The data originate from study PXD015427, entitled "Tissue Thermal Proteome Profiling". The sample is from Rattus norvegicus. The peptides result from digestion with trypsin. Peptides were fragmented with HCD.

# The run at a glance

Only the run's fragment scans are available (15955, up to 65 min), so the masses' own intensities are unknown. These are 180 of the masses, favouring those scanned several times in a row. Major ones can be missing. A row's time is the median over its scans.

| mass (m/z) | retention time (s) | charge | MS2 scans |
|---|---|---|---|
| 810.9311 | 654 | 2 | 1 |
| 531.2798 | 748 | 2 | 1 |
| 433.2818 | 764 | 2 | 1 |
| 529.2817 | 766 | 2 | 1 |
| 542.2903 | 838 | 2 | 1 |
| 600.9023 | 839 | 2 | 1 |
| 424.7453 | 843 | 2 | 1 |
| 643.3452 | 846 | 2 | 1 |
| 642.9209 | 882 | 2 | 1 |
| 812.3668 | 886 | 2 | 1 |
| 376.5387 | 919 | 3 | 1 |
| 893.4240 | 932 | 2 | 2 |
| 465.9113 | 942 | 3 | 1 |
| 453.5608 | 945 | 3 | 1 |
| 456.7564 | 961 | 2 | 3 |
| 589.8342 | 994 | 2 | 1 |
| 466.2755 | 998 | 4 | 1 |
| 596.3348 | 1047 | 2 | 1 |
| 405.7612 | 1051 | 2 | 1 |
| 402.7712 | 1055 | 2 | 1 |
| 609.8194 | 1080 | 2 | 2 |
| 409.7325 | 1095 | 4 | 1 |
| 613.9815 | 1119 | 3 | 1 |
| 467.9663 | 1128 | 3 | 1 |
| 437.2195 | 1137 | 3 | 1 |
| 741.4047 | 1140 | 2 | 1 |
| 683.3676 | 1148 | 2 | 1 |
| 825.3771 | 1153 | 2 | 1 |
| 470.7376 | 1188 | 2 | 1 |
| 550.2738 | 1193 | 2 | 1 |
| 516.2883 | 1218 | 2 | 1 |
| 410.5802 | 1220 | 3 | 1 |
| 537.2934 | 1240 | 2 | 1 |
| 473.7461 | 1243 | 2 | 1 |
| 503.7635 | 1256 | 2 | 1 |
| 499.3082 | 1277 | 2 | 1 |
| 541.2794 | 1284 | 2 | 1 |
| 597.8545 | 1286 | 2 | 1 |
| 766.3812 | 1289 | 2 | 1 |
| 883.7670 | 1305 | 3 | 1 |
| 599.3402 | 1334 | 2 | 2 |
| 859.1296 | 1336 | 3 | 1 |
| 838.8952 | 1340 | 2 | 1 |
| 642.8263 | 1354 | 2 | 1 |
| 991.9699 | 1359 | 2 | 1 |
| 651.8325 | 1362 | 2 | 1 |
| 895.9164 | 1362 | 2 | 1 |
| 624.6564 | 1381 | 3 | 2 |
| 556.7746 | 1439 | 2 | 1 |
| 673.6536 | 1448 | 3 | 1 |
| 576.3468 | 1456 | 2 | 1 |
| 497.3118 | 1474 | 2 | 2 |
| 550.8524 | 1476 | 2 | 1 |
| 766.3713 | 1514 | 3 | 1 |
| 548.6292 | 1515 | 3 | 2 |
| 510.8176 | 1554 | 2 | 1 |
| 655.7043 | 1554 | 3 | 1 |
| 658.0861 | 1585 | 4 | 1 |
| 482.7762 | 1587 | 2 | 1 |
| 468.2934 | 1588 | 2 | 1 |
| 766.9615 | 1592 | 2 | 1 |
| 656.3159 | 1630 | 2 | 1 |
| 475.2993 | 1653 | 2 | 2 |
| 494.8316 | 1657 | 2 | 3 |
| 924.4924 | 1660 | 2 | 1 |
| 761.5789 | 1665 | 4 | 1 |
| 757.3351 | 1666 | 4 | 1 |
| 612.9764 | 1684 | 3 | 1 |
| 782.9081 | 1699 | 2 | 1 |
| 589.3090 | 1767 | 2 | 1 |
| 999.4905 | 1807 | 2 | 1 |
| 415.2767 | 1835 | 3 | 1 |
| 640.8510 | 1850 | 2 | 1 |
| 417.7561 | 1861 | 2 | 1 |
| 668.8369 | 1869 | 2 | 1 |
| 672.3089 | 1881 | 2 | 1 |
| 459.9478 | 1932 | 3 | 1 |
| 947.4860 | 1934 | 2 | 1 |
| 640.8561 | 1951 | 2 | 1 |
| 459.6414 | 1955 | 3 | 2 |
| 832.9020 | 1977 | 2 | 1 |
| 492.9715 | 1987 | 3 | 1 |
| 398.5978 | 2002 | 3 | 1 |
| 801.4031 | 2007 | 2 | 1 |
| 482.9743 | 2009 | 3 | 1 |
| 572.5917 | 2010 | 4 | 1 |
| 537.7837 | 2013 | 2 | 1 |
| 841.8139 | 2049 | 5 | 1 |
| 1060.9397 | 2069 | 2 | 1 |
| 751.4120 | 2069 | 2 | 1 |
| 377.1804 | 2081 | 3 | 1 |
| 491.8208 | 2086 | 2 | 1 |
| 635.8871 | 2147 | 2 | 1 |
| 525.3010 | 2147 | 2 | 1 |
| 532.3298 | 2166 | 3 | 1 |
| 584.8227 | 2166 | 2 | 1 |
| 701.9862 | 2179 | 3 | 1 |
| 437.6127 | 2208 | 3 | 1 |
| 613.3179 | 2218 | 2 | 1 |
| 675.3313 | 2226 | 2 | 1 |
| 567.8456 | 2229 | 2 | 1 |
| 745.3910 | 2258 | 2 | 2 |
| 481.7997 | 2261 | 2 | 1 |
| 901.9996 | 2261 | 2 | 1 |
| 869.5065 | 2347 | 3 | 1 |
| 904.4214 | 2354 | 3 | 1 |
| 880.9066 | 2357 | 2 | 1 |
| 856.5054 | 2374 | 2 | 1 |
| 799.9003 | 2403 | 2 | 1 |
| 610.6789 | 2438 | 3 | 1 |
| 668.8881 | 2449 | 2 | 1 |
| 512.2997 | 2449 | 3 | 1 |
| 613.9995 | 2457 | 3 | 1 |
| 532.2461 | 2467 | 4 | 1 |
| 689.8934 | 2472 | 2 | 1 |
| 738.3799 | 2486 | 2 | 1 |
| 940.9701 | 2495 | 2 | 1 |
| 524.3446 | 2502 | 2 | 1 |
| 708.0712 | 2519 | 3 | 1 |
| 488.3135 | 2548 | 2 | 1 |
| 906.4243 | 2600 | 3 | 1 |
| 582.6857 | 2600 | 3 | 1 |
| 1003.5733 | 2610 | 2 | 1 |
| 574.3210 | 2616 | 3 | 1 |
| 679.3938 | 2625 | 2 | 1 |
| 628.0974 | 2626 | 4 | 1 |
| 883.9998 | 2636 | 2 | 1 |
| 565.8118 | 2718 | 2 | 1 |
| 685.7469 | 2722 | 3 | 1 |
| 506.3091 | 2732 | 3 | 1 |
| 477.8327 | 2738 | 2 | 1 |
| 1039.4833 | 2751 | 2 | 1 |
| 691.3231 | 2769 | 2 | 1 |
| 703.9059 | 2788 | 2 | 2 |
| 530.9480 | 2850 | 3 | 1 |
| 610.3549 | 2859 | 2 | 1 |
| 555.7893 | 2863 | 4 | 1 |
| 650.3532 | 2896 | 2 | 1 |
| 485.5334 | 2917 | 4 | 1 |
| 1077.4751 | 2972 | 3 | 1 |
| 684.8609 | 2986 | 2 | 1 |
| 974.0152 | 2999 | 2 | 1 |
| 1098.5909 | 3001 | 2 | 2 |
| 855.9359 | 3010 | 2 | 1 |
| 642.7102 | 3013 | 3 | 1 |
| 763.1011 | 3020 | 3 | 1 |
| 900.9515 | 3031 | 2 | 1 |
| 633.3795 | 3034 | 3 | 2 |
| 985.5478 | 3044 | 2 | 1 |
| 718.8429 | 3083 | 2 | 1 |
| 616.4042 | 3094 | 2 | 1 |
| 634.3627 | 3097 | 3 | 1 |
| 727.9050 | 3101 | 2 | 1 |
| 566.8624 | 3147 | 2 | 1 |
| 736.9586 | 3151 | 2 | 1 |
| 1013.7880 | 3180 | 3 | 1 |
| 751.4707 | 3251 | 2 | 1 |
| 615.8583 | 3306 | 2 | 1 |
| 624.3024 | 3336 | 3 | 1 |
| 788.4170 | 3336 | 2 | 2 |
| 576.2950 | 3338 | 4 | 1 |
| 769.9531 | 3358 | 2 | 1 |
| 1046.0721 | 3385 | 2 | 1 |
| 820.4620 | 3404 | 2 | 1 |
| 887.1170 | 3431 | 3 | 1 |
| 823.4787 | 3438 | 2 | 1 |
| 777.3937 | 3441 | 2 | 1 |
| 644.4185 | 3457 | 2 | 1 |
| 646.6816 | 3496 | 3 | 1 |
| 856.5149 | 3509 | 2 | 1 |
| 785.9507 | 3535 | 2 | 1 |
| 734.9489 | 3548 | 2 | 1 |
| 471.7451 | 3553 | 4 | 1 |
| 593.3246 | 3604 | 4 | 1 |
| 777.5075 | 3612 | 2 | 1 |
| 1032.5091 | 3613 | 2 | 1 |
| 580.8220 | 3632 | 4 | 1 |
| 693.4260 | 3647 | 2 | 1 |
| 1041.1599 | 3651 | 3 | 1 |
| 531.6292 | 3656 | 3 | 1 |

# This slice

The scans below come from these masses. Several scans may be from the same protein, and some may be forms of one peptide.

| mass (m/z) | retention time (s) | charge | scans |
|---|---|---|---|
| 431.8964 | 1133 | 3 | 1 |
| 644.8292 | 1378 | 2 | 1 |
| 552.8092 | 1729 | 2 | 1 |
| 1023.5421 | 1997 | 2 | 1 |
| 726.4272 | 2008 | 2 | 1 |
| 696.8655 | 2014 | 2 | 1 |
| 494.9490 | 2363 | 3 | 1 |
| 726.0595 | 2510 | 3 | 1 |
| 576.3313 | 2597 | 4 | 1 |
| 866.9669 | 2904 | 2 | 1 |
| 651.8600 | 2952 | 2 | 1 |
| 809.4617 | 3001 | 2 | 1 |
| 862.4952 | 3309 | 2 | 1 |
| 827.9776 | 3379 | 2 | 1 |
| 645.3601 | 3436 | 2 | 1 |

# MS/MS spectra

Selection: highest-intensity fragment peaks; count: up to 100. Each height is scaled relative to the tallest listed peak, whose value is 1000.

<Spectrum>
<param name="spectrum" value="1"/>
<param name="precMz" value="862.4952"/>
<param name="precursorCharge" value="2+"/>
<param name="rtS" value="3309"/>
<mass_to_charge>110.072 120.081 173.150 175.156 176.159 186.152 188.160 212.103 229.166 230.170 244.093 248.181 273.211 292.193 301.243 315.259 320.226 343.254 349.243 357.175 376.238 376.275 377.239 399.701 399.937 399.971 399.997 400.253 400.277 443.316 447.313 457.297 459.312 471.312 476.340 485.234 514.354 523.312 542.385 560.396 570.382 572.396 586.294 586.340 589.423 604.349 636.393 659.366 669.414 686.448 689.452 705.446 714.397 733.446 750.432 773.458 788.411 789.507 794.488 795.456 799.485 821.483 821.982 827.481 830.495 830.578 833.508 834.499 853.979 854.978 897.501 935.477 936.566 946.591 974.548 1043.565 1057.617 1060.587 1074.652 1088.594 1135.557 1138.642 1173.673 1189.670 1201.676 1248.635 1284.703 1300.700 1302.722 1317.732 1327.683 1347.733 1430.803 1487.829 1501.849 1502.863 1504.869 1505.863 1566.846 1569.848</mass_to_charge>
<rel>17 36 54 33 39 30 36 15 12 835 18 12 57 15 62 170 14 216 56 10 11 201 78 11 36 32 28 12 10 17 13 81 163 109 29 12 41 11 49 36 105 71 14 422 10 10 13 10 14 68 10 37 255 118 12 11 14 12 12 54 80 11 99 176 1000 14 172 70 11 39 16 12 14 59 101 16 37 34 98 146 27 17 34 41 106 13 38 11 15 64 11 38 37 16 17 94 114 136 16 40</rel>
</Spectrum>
Labelled peaks:
376.275 → y1
523.312 → y2
636.393 → y3
750.432 → y4
897.501 → y5
1138.642 → y7
343.254 → b1
471.312 → b2
586.340 → b3
714.397 → b4
827.481 → b5
974.548 → b6
1088.594 → b7
1201.676 → b8
459.312 → y2-CH4SO
572.396 → y3-CH4SO
833.508 → y5-CH4SO
946.591 → y6-CH4SO
1074.652 → y7-CH4SO
1189.670 → y8-CH4SO
1317.732 → y9-CH4SO
315.259 → a1
443.316 → a2
799.485 → a5
830.495 → precursor-CH4SO^2
853.979 → precursor-NH3^2
357.175 → internal DQI
485.234 → internal QDQI
120.081 → imm. F
230.170 → tag ion
Putative peptide: [TMT6plex]-LQDQIFNLM[Oxidation]K[TMT6plex]
Confidence: very strong
Other possibilities: none in contention

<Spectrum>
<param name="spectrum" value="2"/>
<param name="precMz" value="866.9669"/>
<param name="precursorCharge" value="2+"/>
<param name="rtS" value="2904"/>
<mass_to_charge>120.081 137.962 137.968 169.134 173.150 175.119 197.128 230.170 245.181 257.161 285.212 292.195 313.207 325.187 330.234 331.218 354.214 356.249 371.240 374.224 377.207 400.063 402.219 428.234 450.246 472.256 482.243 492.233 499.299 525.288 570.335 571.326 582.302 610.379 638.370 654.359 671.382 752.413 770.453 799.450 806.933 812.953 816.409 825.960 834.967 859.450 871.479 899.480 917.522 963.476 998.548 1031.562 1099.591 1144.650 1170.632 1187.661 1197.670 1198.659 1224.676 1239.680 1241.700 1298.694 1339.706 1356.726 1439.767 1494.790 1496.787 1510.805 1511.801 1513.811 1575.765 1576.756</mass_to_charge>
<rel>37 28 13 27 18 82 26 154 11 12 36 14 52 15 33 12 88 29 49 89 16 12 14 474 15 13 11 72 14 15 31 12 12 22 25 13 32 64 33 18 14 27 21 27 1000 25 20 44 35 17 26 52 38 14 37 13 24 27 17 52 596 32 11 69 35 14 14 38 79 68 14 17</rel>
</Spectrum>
Labelled peaks:
175.119 → y1
371.240 → y3
499.299 → y4
570.335 → y5
671.382 → y6
770.453 → y7
917.522 → y8
1031.562 → y9
1144.650 → y10
1241.700 → y11
1356.726 → y12
377.207 → b1
492.233 → b2
816.409 → b5
963.476 → b6
257.161 → y2-NH3
354.214 → y3-NH3
654.359 → y6-NH3
1224.676 → y11-NH3
1339.706 → y12-NH3
428.234 → b2-CH4SO
525.288 → b3-CH4SO
638.370 → b4-CH4SO
752.413 → b5-CH4SO
899.480 → b6-CH4SO
998.548 → b7-CH4SO
1170.632 → b9-CH4SO
1298.694 → b10-CH4SO
834.967 → precursor-CH4SO^2
325.187 → internal PIN
472.256 → internal PINF
571.326 → internal PINFV
120.081 → imm. F
230.170 → tag ion
Putative peptide: [TMT6plex]-M[Oxidation]DPINFVTAQPVR
Confidence: very strong
Other possibilities: none in contention

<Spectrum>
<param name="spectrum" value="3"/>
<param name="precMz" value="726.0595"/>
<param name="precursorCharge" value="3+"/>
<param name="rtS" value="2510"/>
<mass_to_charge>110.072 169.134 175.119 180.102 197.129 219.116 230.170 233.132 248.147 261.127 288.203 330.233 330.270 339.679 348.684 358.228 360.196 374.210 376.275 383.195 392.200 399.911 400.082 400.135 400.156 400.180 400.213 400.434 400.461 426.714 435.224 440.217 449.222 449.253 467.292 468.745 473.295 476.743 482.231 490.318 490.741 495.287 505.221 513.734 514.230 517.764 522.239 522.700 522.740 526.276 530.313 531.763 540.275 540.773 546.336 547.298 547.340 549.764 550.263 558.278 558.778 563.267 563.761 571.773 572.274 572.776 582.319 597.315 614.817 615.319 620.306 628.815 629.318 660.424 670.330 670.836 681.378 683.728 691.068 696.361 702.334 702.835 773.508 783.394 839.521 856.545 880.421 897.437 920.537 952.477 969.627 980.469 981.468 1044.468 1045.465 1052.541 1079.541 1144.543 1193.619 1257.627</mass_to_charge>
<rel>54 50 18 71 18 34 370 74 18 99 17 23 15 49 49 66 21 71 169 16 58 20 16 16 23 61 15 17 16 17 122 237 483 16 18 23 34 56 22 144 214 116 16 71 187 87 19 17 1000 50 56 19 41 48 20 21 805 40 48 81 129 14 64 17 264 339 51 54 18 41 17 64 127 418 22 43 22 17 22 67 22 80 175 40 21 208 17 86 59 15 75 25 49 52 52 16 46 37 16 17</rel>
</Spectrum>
Labelled peaks:
376.275 → y1
490.318 → y2
547.340 → y3
660.424 → y4
773.508 → y5
920.537 → y6
358.228 → b1
495.287 → b2
248.147 → b2^2
582.319 → b3
696.361 → b4
348.684 → b4^2
783.394 → b5
392.200 → b5^2
897.437 → b6
449.222 → b6^2
1044.468 → b7
522.740 → b7^2
572.274 → b8^2
628.815 → b9^2
702.334 → b10^2
473.295 → y2-NH3
530.313 → y3-NH3
856.545 → y6-CH4SO
969.627 → y7-CH4SO
339.679 → b4-H2O^2
383.195 → b5-H2O^2
440.217 → b6-H2O^2
980.469 → b7-CH4SO
513.734 → b7-H2O^2
514.230 → b7-NH3^2
1079.541 → b8-CH4SO
563.267 → b8-H2O^2
563.761 → b8-NH3^2
620.306 → b9-NH3^2
330.233 → a1
467.292 → a2
233.132 → internal IM[Oxidation]-CO
261.127 → internal IM[Oxidation]
360.196 → internal M[Oxidation]VI
374.210 → internal IM[Oxidation]L
110.072 → imm. H
230.170 → tag ion
572.776 → b8^2+i
1045.465 → b7+i
Putative peptide: [TMT6plex]-QHSNSNM[Oxidation]VIM[Oxidation]LIGNK[TMT6plex]
Confidence: very strong
Other possibilities: none in contention

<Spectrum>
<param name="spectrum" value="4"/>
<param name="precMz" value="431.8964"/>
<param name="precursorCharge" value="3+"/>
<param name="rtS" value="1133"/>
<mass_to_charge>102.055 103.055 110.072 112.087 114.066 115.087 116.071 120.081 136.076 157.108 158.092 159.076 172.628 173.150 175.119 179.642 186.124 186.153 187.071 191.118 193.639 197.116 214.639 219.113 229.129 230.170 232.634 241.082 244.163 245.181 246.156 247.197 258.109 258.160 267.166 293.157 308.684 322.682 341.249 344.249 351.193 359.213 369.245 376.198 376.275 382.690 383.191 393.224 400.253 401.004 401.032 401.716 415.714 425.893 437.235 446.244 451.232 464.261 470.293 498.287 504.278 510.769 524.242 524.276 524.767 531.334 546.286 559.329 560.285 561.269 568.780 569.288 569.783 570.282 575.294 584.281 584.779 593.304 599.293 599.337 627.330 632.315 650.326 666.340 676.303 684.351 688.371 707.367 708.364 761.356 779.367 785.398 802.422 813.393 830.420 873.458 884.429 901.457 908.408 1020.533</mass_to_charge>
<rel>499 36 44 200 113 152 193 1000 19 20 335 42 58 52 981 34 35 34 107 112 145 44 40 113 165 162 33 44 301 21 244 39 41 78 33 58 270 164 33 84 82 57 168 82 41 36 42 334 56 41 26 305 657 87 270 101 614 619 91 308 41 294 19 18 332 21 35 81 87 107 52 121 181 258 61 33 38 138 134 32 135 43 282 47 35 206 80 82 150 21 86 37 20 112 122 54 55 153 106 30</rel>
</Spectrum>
Labelled peaks:
175.119 → y1
246.156 → y2
393.224 → y3
197.116 → y3^2
464.261 → y4
232.634 → y4^2
593.304 → y5
650.326 → y6
779.367 → y7
908.408 → y8
193.639 → b1^2
258.160 → b2^2
322.682 → b3^2
351.193 → b4^2
830.420 → b5
415.714 → b5^2
901.457 → b6
451.232 → b6^2
524.767 → b7^2
560.285 → b8^2
157.108 → y1-H2O
158.092 → y1-NH3
229.129 → y2-NH3
376.198 → y3-NH3
575.294 → y5-H2O
632.315 → y6-H2O
761.356 → y7-H2O
498.287 → b2-NH3
627.330 → b3-NH3
684.351 → b4-NH3
813.393 → b5-NH3
884.429 → b6-NH3
802.422 → a5
873.458 → a6
425.893 → precursor-H2O^3
159.076 → internal EG-CO
187.071 → internal EG
191.118 → internal AF-CO
219.113 → internal AF
258.109 → internal GEA
102.055 → imm. E
112.087 → imm. R-NH3
120.081 → imm. F
230.170 → tag ion
Putative peptide: [TMT6plex]-REEGEAFAR
Confidence: very strong
Other possibilities: none in contention

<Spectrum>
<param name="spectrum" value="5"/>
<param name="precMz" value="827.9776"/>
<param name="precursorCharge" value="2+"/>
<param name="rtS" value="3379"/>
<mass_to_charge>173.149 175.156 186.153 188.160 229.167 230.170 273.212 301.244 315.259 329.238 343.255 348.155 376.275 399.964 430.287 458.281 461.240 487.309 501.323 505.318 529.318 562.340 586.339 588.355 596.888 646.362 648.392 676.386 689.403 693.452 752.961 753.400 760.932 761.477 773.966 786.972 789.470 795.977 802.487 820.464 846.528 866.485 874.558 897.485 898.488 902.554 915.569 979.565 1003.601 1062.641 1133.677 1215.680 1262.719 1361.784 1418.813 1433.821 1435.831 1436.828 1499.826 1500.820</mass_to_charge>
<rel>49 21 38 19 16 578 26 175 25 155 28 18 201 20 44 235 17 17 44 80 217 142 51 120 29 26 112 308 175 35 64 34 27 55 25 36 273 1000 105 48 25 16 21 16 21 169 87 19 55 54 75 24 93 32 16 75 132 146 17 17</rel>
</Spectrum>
Labelled peaks:
376.275 → y1
505.318 → y2
753.400 → y4
866.485 → y5
979.565 → y6
329.238 → b1
458.281 → b2
529.318 → b3
676.386 → b4
789.470 → b5
902.554 → b6
1003.601 → b7
487.309 → y2-H2O
588.355 → y3-CH4SO
689.403 → y4-CH4SO
802.487 → y5-CH4SO
915.569 → y6-CH4SO
1062.641 → y7-CH4SO
1133.677 → y8-CH4SO
1262.719 → y9-CH4SO
1215.680 → b9-CH4SO
301.244 → a1
430.287 → a2
501.323 → a3
648.392 → a4
761.477 → a5
874.558 → a6
795.977 → precursor-CH4SO^2
348.155 → internal EAF
461.240 → internal EAFL
230.170 → tag ion
Putative peptide: [TMT6plex]-VEAFLITM[Oxidation]EK[TMT6plex]
Confidence: very strong
Other possibilities: none in contention

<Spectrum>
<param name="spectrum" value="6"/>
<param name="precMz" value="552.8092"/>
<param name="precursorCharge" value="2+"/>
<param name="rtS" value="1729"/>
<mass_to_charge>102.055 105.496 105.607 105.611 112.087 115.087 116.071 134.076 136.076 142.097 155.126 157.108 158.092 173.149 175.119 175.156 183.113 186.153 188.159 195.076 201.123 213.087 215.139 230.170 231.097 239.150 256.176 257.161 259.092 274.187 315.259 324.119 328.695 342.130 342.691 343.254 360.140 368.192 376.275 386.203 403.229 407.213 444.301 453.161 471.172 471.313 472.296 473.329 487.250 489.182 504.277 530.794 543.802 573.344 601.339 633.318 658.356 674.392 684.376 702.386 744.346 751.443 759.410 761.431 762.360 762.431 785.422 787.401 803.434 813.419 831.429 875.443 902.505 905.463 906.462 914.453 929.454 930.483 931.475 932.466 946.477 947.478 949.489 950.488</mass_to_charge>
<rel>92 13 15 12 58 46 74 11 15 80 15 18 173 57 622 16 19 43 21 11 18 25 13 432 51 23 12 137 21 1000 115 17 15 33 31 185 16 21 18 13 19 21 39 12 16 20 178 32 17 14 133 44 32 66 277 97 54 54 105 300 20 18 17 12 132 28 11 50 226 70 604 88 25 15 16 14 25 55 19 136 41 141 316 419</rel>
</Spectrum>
Labelled peaks:
175.119 → y1
274.187 → y2
403.229 → y3
504.277 → y4
633.318 → y5
762.360 → y6
343.254 → b1
472.296 → b2
601.339 → b3
702.386 → b4
831.429 → b5
157.108 → y1-H2O
158.092 → y1-NH3
256.176 → y2-H2O
257.161 → y2-NH3
386.203 → y3-NH3
487.250 → y4-NH3
744.346 → y6-H2O
684.376 → b4-H2O
813.419 → b5-H2O
315.259 → a1
444.301 → a2
573.344 → a3
674.392 → a4
803.434 → a5
543.802 → precursor-H2O^2
213.087 → internal ET-H2O
231.097 → internal ET
259.092 → internal EE
342.130 → internal EET-H2O
360.140 → internal EET
489.182 → internal EETE
102.055 → imm. E
112.087 → imm. R-NH3
230.170 → tag ion
Putative peptide: [TMT6plex]-LEETEVR
Confidence: very strong
Other possibilities: none in contention

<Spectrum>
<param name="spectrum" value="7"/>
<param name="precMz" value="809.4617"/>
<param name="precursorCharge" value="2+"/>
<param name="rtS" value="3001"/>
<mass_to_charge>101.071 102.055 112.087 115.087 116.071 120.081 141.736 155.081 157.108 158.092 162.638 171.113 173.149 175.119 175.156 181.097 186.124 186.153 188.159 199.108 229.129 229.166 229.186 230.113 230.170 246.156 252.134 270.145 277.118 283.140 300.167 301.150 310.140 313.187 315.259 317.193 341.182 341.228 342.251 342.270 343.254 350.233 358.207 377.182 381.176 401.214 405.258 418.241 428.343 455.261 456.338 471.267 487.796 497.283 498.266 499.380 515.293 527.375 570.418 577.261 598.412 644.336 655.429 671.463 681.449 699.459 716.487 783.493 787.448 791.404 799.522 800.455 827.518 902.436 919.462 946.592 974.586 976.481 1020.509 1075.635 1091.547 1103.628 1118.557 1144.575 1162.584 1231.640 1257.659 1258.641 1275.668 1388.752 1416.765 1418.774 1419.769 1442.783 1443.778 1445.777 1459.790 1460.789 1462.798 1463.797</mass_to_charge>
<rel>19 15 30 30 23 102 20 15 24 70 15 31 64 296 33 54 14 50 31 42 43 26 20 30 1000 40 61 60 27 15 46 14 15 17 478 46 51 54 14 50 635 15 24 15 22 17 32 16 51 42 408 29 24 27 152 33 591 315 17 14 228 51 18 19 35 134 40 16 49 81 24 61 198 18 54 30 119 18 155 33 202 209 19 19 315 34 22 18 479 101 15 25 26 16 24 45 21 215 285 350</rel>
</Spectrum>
Labelled peaks:
175.119 → y1
246.156 → y2
317.193 → y3
418.241 → y4
515.293 → y5
644.336 → y6
791.404 → y7
919.462 → y8
1020.509 → y9
1091.547 → y10
1162.584 → y11
1275.668 → y12
343.254 → b1
456.338 → b2
527.375 → b3
598.412 → b4
699.459 → b5
827.518 → b6
974.586 → b7
1103.628 → b8
157.108 → y1-H2O
158.092 → y1-NH3
229.129 → y2-NH3
300.167 → y3-NH3
401.214 → y4-NH3
497.283 → y5-H2O
498.266 → y5-NH3
902.436 → y8-NH3
1144.575 → y11-H2O
1257.659 → y12-H2O
1258.641 → y12-NH3
681.449 → b5-H2O
315.259 → a1
428.343 → a2
499.380 → a3
570.418 → a4
671.463 → a5
799.522 → a6
946.592 → a7
1075.635 → a8
800.455 → precursor-H2O^2
171.113 → internal PT-CO
181.097 → internal PT-H2O
199.108 → internal PT
230.113 → internal TQ
252.134 → internal PTA-H2O
270.145 → internal PTA
277.118 → internal FE
283.140 → internal ATQ-H2O
301.150 → internal ATQ
341.182 → internal PTAA
377.182 → internal TQF
101.071 → imm. Q
102.055 → imm. E
112.087 → imm. R-NH3
120.081 → imm. F
230.170 → tag ion
Putative peptide: [TMT6plex]-ILAATQFEPTAAR
Confidence: very strong
Other possibilities: none in contention

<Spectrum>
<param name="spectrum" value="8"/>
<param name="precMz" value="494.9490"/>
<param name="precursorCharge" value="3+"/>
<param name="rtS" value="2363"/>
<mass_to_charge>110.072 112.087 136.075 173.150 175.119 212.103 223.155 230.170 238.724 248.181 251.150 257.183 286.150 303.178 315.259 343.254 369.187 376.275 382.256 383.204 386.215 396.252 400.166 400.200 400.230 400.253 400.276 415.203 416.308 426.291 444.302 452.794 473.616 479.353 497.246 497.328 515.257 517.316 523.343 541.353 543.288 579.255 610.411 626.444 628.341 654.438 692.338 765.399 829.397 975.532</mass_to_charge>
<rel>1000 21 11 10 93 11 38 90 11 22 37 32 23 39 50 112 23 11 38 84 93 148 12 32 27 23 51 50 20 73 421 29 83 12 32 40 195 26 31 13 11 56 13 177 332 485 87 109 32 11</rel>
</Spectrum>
Labelled peaks:
175.119 → y1
303.178 → y2
579.255 → y4
692.338 → y5
829.397 → y6
415.203 → y6^2
343.254 → b1
444.302 → b2
541.353 → b3
654.438 → b4
396.252 → b5^2
452.794 → b6^2
517.316 → b7^2
286.150 → y2-NH3
386.215 → y3-CH4SO
515.257 → y4-CH4SO
628.341 → y5-CH4SO
765.399 → y6-CH4SO
383.204 → y6-CH4SO^2
975.532 → y8-CH4SO
426.291 → b2-H2O
523.343 → b3-H2O
315.259 → a1
416.308 → a2
626.444 → a4
473.616 → precursor-CH4SO^3
223.155 → internal LH-CO
251.150 → internal LH
110.072 → imm. H
112.087 → imm. R-NH3
230.170 → tag ion
Putative peptide: [TMT6plex]-LTPLHLEM[Oxidation]QR
Confidence: very strong
Other possibilities: none in contention

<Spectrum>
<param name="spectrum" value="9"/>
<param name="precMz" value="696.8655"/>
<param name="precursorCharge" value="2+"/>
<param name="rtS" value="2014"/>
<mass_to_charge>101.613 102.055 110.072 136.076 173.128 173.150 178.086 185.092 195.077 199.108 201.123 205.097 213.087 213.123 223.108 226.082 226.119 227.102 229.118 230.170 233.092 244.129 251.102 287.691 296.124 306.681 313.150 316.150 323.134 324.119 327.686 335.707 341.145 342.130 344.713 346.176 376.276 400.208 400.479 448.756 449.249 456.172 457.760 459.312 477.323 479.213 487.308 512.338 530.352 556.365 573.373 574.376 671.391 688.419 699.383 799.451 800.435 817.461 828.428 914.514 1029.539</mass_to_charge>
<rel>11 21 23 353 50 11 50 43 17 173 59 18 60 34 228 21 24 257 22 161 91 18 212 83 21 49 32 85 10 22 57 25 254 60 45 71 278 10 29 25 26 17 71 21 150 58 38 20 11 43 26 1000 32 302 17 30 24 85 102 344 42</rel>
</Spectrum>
Labelled peaks:
376.276 → y1
477.323 → y2
574.376 → y3
688.419 → y4
817.461 → y5
914.514 → y6
457.760 → y6^2
1029.539 → y7
251.102 → b2
479.213 → b4
459.312 → y2-H2O
556.365 → y3-H2O
671.391 → y4-NH3
799.451 → y5-H2O
800.435 → y5-NH3
448.756 → y6-H2O^2
449.249 → y6-NH3^2
233.092 → b2-H2O
346.176 → b3-H2O
223.108 → a2
173.128 → internal SL-CO
185.092 → internal DP-CO
199.108 → internal PT
201.123 → internal SL
213.087 → internal DP
227.102 → internal PE
229.118 → internal LD
313.150 → internal NPT
316.150 → internal SLD
323.134 → internal PEN-H2O
324.119 → internal DPE-H2O
341.145 → internal PEN
342.130 → internal DPE
456.172 → internal DPEN
102.055 → imm. E
136.076 → imm. Y
230.170 → tag ion
Putative peptide: YSLDPENPTK[TMT6plex]
Confidence: very strong
Other possibilities: none in contention

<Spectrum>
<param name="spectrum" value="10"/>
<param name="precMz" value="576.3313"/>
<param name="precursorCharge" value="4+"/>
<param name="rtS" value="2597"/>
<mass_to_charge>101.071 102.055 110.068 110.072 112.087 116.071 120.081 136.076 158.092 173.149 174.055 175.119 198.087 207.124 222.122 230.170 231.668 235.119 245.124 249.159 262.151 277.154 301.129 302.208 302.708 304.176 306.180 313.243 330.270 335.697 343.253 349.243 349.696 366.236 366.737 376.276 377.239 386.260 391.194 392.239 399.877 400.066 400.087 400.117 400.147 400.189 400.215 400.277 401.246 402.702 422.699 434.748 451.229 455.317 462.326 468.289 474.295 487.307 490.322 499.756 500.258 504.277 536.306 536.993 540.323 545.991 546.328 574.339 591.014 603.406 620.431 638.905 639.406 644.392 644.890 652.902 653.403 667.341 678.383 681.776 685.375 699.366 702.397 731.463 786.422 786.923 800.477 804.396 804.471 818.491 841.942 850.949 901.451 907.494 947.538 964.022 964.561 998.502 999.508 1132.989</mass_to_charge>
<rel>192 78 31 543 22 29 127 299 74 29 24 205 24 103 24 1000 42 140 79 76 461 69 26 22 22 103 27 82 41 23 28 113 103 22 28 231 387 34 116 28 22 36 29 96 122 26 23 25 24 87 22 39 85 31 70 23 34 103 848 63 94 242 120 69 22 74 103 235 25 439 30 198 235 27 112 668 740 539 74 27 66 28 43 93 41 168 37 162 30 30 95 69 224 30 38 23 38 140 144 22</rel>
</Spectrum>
Labelled peaks:
175.119 → y1
262.151 → y2
391.194 → y3
504.277 → y4
667.341 → y5
804.396 → y6
402.702 → y6^2
901.451 → y7
451.229 → y7^2
998.502 → y8
499.756 → y8^2
678.383 → y9^2
786.422 → y11^2
377.239 → b1
490.322 → b2
603.406 → b3
731.463 → b4
818.491 → b5
947.538 → b6
652.902 → b7^2
545.991 → b10^3
158.092 → y1-NH3
245.124 → y2-NH3
841.942 → y12-NH3^2
644.392 → b7-NH3^2
349.243 → a1
462.326 → a2
207.124 → internal PH-CO
235.119 → internal PH
249.159 → internal YL-CO
277.154 → internal YL
301.129 → internal HY
455.317 → internal K[TMT6plex]P
487.307 → internal EK[TMT6plex]
574.339 → internal SEK[TMT6plex]
702.397 → internal QSEK[TMT6plex]
101.071 → imm. Q
102.055 → imm. E
110.072 → imm. H
112.087 → imm. R-NH3
120.081 → imm. F
136.076 → imm. Y
230.170 → tag ion
546.328 → b10^3+i
653.403 → b7^2+i
999.508 → y8+i
Putative peptide: [TMT6plex]-FIIQSEK[TMT6plex]PPHYLESR
Confidence: very strong
Other possibilities: none in contention

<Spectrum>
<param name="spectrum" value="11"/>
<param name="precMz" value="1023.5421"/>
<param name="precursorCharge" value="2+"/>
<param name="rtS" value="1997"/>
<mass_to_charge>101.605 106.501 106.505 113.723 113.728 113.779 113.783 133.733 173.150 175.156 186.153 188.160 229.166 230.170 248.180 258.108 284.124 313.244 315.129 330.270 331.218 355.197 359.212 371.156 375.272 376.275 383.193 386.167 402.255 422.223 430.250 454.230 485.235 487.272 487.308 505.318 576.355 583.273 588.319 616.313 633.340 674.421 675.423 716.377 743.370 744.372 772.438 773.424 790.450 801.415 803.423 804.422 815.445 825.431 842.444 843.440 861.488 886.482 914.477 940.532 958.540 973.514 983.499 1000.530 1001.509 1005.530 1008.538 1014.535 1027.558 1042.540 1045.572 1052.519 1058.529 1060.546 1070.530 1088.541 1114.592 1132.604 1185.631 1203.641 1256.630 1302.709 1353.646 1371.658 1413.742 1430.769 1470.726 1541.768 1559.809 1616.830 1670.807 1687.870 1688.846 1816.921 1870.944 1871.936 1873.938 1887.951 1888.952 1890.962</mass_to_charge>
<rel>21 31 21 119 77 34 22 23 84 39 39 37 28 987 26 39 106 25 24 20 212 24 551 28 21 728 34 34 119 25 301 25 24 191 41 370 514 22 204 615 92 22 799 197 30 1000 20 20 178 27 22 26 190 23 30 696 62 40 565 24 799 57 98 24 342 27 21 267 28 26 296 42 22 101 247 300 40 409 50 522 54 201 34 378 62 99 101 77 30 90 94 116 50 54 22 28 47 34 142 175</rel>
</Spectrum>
Labelled peaks:
376.275 → y1
505.318 → y2
576.355 → y3
675.423 → y4
790.450 → y5
861.488 → y6
958.540 → y7
1045.572 → y8
1132.604 → y9
1203.641 → y10
1302.709 → y11
1430.769 → y12
1559.809 → y13
1616.830 → y14
1687.870 → y15
359.212 → b1
430.250 → b2
487.272 → b3
616.313 → b4
744.372 → b5
843.440 → b6
914.477 → b7
1001.509 → b8
1088.541 → b9
1256.630 → b11
1371.658 → b12
1470.726 → b13
1541.768 → b14
1670.807 → b15
487.308 → y2-H2O
772.438 → y5-H2O
773.424 → y5-NH3
940.532 → y7-H2O
1027.558 → y8-H2O
1114.592 → y9-H2O
1185.631 → y10-H2O
1413.742 → y12-NH3
825.431 → b6-H2O
983.499 → b8-H2O
1070.530 → b9-H2O
1353.646 → b12-H2O
331.218 → a1
402.255 → a2
588.319 → a4
716.377 → a5
815.445 → a6
886.482 → a7
973.514 → a8
1060.546 → a9
1014.535 → precursor-H2O^2
258.108 → internal EQ
284.124 → internal PAD
315.129 → internal GEQ
371.156 → internal SPAD
383.193 → internal PADV
386.167 → internal AGEQ
454.230 → internal PADVA
583.273 → internal PADVAE
230.170 → tag ion
Putative peptide: [TMT6plex]-EAGEQVASSPADVAEK[TMT6plex]
Confidence: very strong
Other possibilities: none in contention

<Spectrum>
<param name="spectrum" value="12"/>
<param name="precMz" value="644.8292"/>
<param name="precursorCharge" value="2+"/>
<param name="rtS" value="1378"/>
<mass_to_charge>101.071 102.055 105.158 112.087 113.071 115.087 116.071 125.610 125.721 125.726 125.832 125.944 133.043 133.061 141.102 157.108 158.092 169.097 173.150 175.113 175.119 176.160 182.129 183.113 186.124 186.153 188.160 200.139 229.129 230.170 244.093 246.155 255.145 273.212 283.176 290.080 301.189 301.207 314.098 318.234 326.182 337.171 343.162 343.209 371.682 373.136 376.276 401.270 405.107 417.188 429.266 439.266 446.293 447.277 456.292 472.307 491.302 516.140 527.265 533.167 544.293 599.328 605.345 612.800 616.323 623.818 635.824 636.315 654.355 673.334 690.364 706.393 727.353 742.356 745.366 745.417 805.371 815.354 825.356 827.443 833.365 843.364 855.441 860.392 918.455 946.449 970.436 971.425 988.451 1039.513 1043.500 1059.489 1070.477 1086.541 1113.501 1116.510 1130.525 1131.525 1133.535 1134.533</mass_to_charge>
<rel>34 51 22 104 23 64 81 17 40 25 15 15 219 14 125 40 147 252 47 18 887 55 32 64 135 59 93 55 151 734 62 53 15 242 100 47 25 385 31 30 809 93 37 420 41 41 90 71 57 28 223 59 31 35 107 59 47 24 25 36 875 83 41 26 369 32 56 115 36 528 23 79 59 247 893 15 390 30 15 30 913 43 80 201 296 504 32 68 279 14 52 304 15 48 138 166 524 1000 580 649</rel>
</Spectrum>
Labelled peaks:
175.119 → y1
246.155 → y2
343.209 → y3
456.292 → y4
616.323 → y5
745.366 → y6
860.392 → y7
988.451 → y8
301.207 → b1
429.266 → b2
544.293 → b3
673.334 → b4
833.365 → b5
946.449 → b6
1043.500 → b7
157.108 → y1-H2O
158.092 → y1-NH3
229.129 → y2-NH3
326.182 → y3-NH3
439.266 → y4-NH3
727.353 → y6-H2O
843.364 → y7-NH3
970.436 → y8-H2O
971.425 → y8-NH3
527.265 → b3-NH3
815.354 → b5-H2O
273.212 → a1
401.270 → a2
805.371 → a5
918.455 → a6
635.824 → precursor-H2O^2
636.315 → precursor-NH3^2
141.102 → internal PA-CO
169.097 → internal PA
244.093 → internal QD
290.080 → internal EC[Carbamidomethyl]
373.136 → internal QDE
405.107 → internal DEC[Carbamidomethyl]
533.167 → internal QDEC[Carbamidomethyl]
101.071 → imm. Q
102.055 → imm. E
112.087 → imm. R-NH3
133.043 → imm. C(cam)
230.170 → tag ion
Putative peptide: [TMT6plex]-AQDEC[Carbamidomethyl]LPAR
Confidence: very strong
Other possibilities: none in contention

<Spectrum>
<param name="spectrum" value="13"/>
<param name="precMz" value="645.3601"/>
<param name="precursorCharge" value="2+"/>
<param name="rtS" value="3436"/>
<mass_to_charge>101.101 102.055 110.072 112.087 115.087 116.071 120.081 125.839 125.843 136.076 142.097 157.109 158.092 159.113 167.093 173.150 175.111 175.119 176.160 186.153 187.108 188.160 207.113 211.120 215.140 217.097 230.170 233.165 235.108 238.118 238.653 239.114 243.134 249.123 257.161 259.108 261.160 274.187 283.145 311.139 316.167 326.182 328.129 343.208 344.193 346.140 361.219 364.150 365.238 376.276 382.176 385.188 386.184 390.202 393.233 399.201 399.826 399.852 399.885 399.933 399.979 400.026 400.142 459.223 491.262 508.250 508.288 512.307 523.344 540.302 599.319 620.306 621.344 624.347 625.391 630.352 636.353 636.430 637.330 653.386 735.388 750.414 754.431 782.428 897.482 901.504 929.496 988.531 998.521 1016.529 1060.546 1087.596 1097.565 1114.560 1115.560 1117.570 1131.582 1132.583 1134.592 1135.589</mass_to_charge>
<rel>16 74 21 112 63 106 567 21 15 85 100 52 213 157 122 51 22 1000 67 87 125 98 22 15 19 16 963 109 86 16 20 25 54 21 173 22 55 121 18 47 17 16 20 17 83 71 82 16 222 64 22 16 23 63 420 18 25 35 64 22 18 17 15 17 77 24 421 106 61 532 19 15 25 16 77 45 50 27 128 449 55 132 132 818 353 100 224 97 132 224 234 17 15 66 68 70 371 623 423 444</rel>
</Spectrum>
Labelled peaks:
175.119 → y1
274.187 → y2
361.219 → y3
508.288 → y4
637.330 → y5
750.414 → y6
897.482 → y7
393.233 → b1
540.302 → b2
653.386 → b3
782.428 → b4
929.496 → b5
1016.529 → b6
157.109 → y1-H2O
158.092 → y1-NH3
257.161 → y2-NH3
343.208 → y3-H2O
344.193 → y3-NH3
491.262 → y4-NH3
620.306 → y5-NH3
998.521 → b6-H2O
365.238 → a1
512.307 → a2
625.391 → a3
754.431 → a4
901.504 → a5
988.531 → a6
636.353 → precursor-H2O^2
159.113 → internal SV-CO
187.108 → internal SV
207.113 → internal FS-CO
215.140 → internal IE-CO
217.097 → internal FS-H2O
233.165 → internal FI-CO
235.108 → internal FS
243.134 → internal IE
261.160 → internal FI
346.140 → internal EFS-H2O
364.150 → internal EFS
390.202 → internal FIE
102.055 → imm. E
112.087 → imm. R-NH3
120.081 → imm. F
136.076 → imm. Y
230.170 → tag ion
Putative peptide: [TMT6plex]-YFIEFSVR
Confidence: very strong
Other possibilities: none in contention

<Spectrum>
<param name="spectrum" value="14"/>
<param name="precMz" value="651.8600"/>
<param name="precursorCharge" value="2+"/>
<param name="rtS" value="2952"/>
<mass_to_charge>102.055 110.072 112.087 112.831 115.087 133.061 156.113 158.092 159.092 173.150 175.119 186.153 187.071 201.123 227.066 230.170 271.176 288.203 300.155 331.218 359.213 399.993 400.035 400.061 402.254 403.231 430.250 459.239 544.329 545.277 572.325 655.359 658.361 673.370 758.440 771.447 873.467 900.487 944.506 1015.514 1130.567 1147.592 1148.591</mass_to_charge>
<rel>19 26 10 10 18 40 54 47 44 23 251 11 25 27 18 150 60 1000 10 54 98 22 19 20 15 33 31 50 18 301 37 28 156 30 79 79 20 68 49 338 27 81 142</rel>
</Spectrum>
Labelled peaks:
175.119 → y1
288.203 → y2
403.231 → y3
758.440 → y6
873.467 → y7
944.506 → y8
359.213 → b1
430.250 → b2
545.277 → b3
658.361 → b4
771.447 → b5
900.487 → b6
1015.514 → b7
158.092 → y1-NH3
271.176 → y2-NH3
331.218 → a1
402.254 → a2
187.071 → internal AD
300.155 → internal ADL
102.055 → imm. E
112.087 → imm. R-NH3
230.170 → tag ion
Putative peptide: [TMT6plex]-EADLLEDIR
Confidence: very strong
Other possibilities: none in contention

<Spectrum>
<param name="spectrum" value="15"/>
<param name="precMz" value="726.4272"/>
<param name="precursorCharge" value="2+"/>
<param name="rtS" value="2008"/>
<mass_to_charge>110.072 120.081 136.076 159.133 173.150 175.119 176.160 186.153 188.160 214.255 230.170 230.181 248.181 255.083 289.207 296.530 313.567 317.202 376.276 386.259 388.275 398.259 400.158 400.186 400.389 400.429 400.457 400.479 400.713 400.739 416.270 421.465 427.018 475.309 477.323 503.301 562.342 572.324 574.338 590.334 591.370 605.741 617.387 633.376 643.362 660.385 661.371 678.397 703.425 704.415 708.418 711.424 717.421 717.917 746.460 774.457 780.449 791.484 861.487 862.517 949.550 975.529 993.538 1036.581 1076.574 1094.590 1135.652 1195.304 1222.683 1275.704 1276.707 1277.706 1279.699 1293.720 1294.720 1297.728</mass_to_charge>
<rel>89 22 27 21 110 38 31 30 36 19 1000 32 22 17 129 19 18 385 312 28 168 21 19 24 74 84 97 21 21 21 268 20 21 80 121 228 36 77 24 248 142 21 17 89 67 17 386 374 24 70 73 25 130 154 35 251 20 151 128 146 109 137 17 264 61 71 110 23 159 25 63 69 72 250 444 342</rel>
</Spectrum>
Labelled peaks:
376.276 → y1
477.323 → y2
591.370 → y3
678.397 → y4
791.484 → y5
862.517 → y6
949.550 → y7
1036.581 → y8
1135.652 → y9
317.202 → b1
416.270 → b2
503.301 → b3
590.334 → b4
661.371 → b5
774.457 → b6
861.487 → b7
975.529 → b8
1076.574 → b9
574.338 → y3-NH3
660.385 → y4-H2O
398.259 → b2-H2O
572.324 → b4-H2O
643.362 → b5-H2O
289.207 → a1
388.275 → a2
475.309 → a3
562.342 → a4
633.376 → a5
746.460 → a6
717.421 → precursor-H2O^2
717.917 → precursor-NH3^2
230.170 → tag ion
Putative peptide: [TMT6plex]-SVSSALSNTK[TMT6plex]
Confidence: very strong
Other possibilities: none in contention

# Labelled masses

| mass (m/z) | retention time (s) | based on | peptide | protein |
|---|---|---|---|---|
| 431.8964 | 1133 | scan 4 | [TMT6plex]-REEGEAFAR | a variant or close relative of Rab2a |
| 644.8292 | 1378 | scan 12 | [TMT6plex]-AQDEC[Carbamidomethyl]LPAR | a variant or close relative of Hrg |
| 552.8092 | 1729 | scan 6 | [TMT6plex]-LEETEVR | Ccar2 |
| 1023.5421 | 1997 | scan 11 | [TMT6plex]-EAGEQVASSPADVAEK[TMT6plex] | Hibadh |
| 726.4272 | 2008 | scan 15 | [TMT6plex]-SVSSALSNTK[TMT6plex] | a variant or close relative of Hrg |
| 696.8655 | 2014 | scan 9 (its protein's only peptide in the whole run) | YSLDPENPTK[TMT6plex] | Rpl17 (rests on one peptide) |
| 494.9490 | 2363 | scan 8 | [TMT6plex]-LTPLHLEM[Oxidation]QR | Ccar2 |
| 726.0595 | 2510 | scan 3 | [TMT6plex]-QHSNSNM[Oxidation]VIM[Oxidation]LIGNK[TMT6plex] | Rab2a |
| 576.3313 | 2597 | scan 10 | [TMT6plex]-FIIQSEK[TMT6plex]PPHYLESR | Ide |
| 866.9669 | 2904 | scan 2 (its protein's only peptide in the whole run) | [TMT6plex]-M[Oxidation]DPINFVTAQPVR | Ig delta chain C region (P01883) (rests on one peptide) |
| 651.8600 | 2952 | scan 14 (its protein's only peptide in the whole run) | [TMT6plex]-EADLLEDIR | Fchsd1 (rests on one peptide) |
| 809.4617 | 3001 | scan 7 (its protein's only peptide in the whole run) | [TMT6plex]-ILAATQFEPTAAR | Erap1 (rests on one peptide) |
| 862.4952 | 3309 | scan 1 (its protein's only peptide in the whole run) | [TMT6plex]-LQDQIFNLM[Oxidation]K[TMT6plex] | Rgs10 (rests on one peptide) |
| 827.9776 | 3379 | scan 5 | [TMT6plex]-VEAFLITM[Oxidation]EK[TMT6plex] | Ide |
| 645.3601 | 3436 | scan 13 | [TMT6plex]-YFIEFSVR | Hrg |

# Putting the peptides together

- Scans 3 and 4: 2 peptides of Ras-related protein Rab-2A (Rab2a, P05712) or of its close relatives.
- Scans 5 and 10: 2 peptides of Insulin-degrading enzyme (Ide, P35559). These scans cover residues 848-872 of its 1019 residues.
- Scans 6 and 8: 2 peptides of Cell cycle and apoptosis regulator 2 (Ccar2, F1LM55). These scans cover residues 667-673 and 895-904 of its 922 residues.
- Scans 12, 13 and 15: 3 peptides of Histidine-rich glycoprotein (Hrg, Q99PS8) or of its close relatives.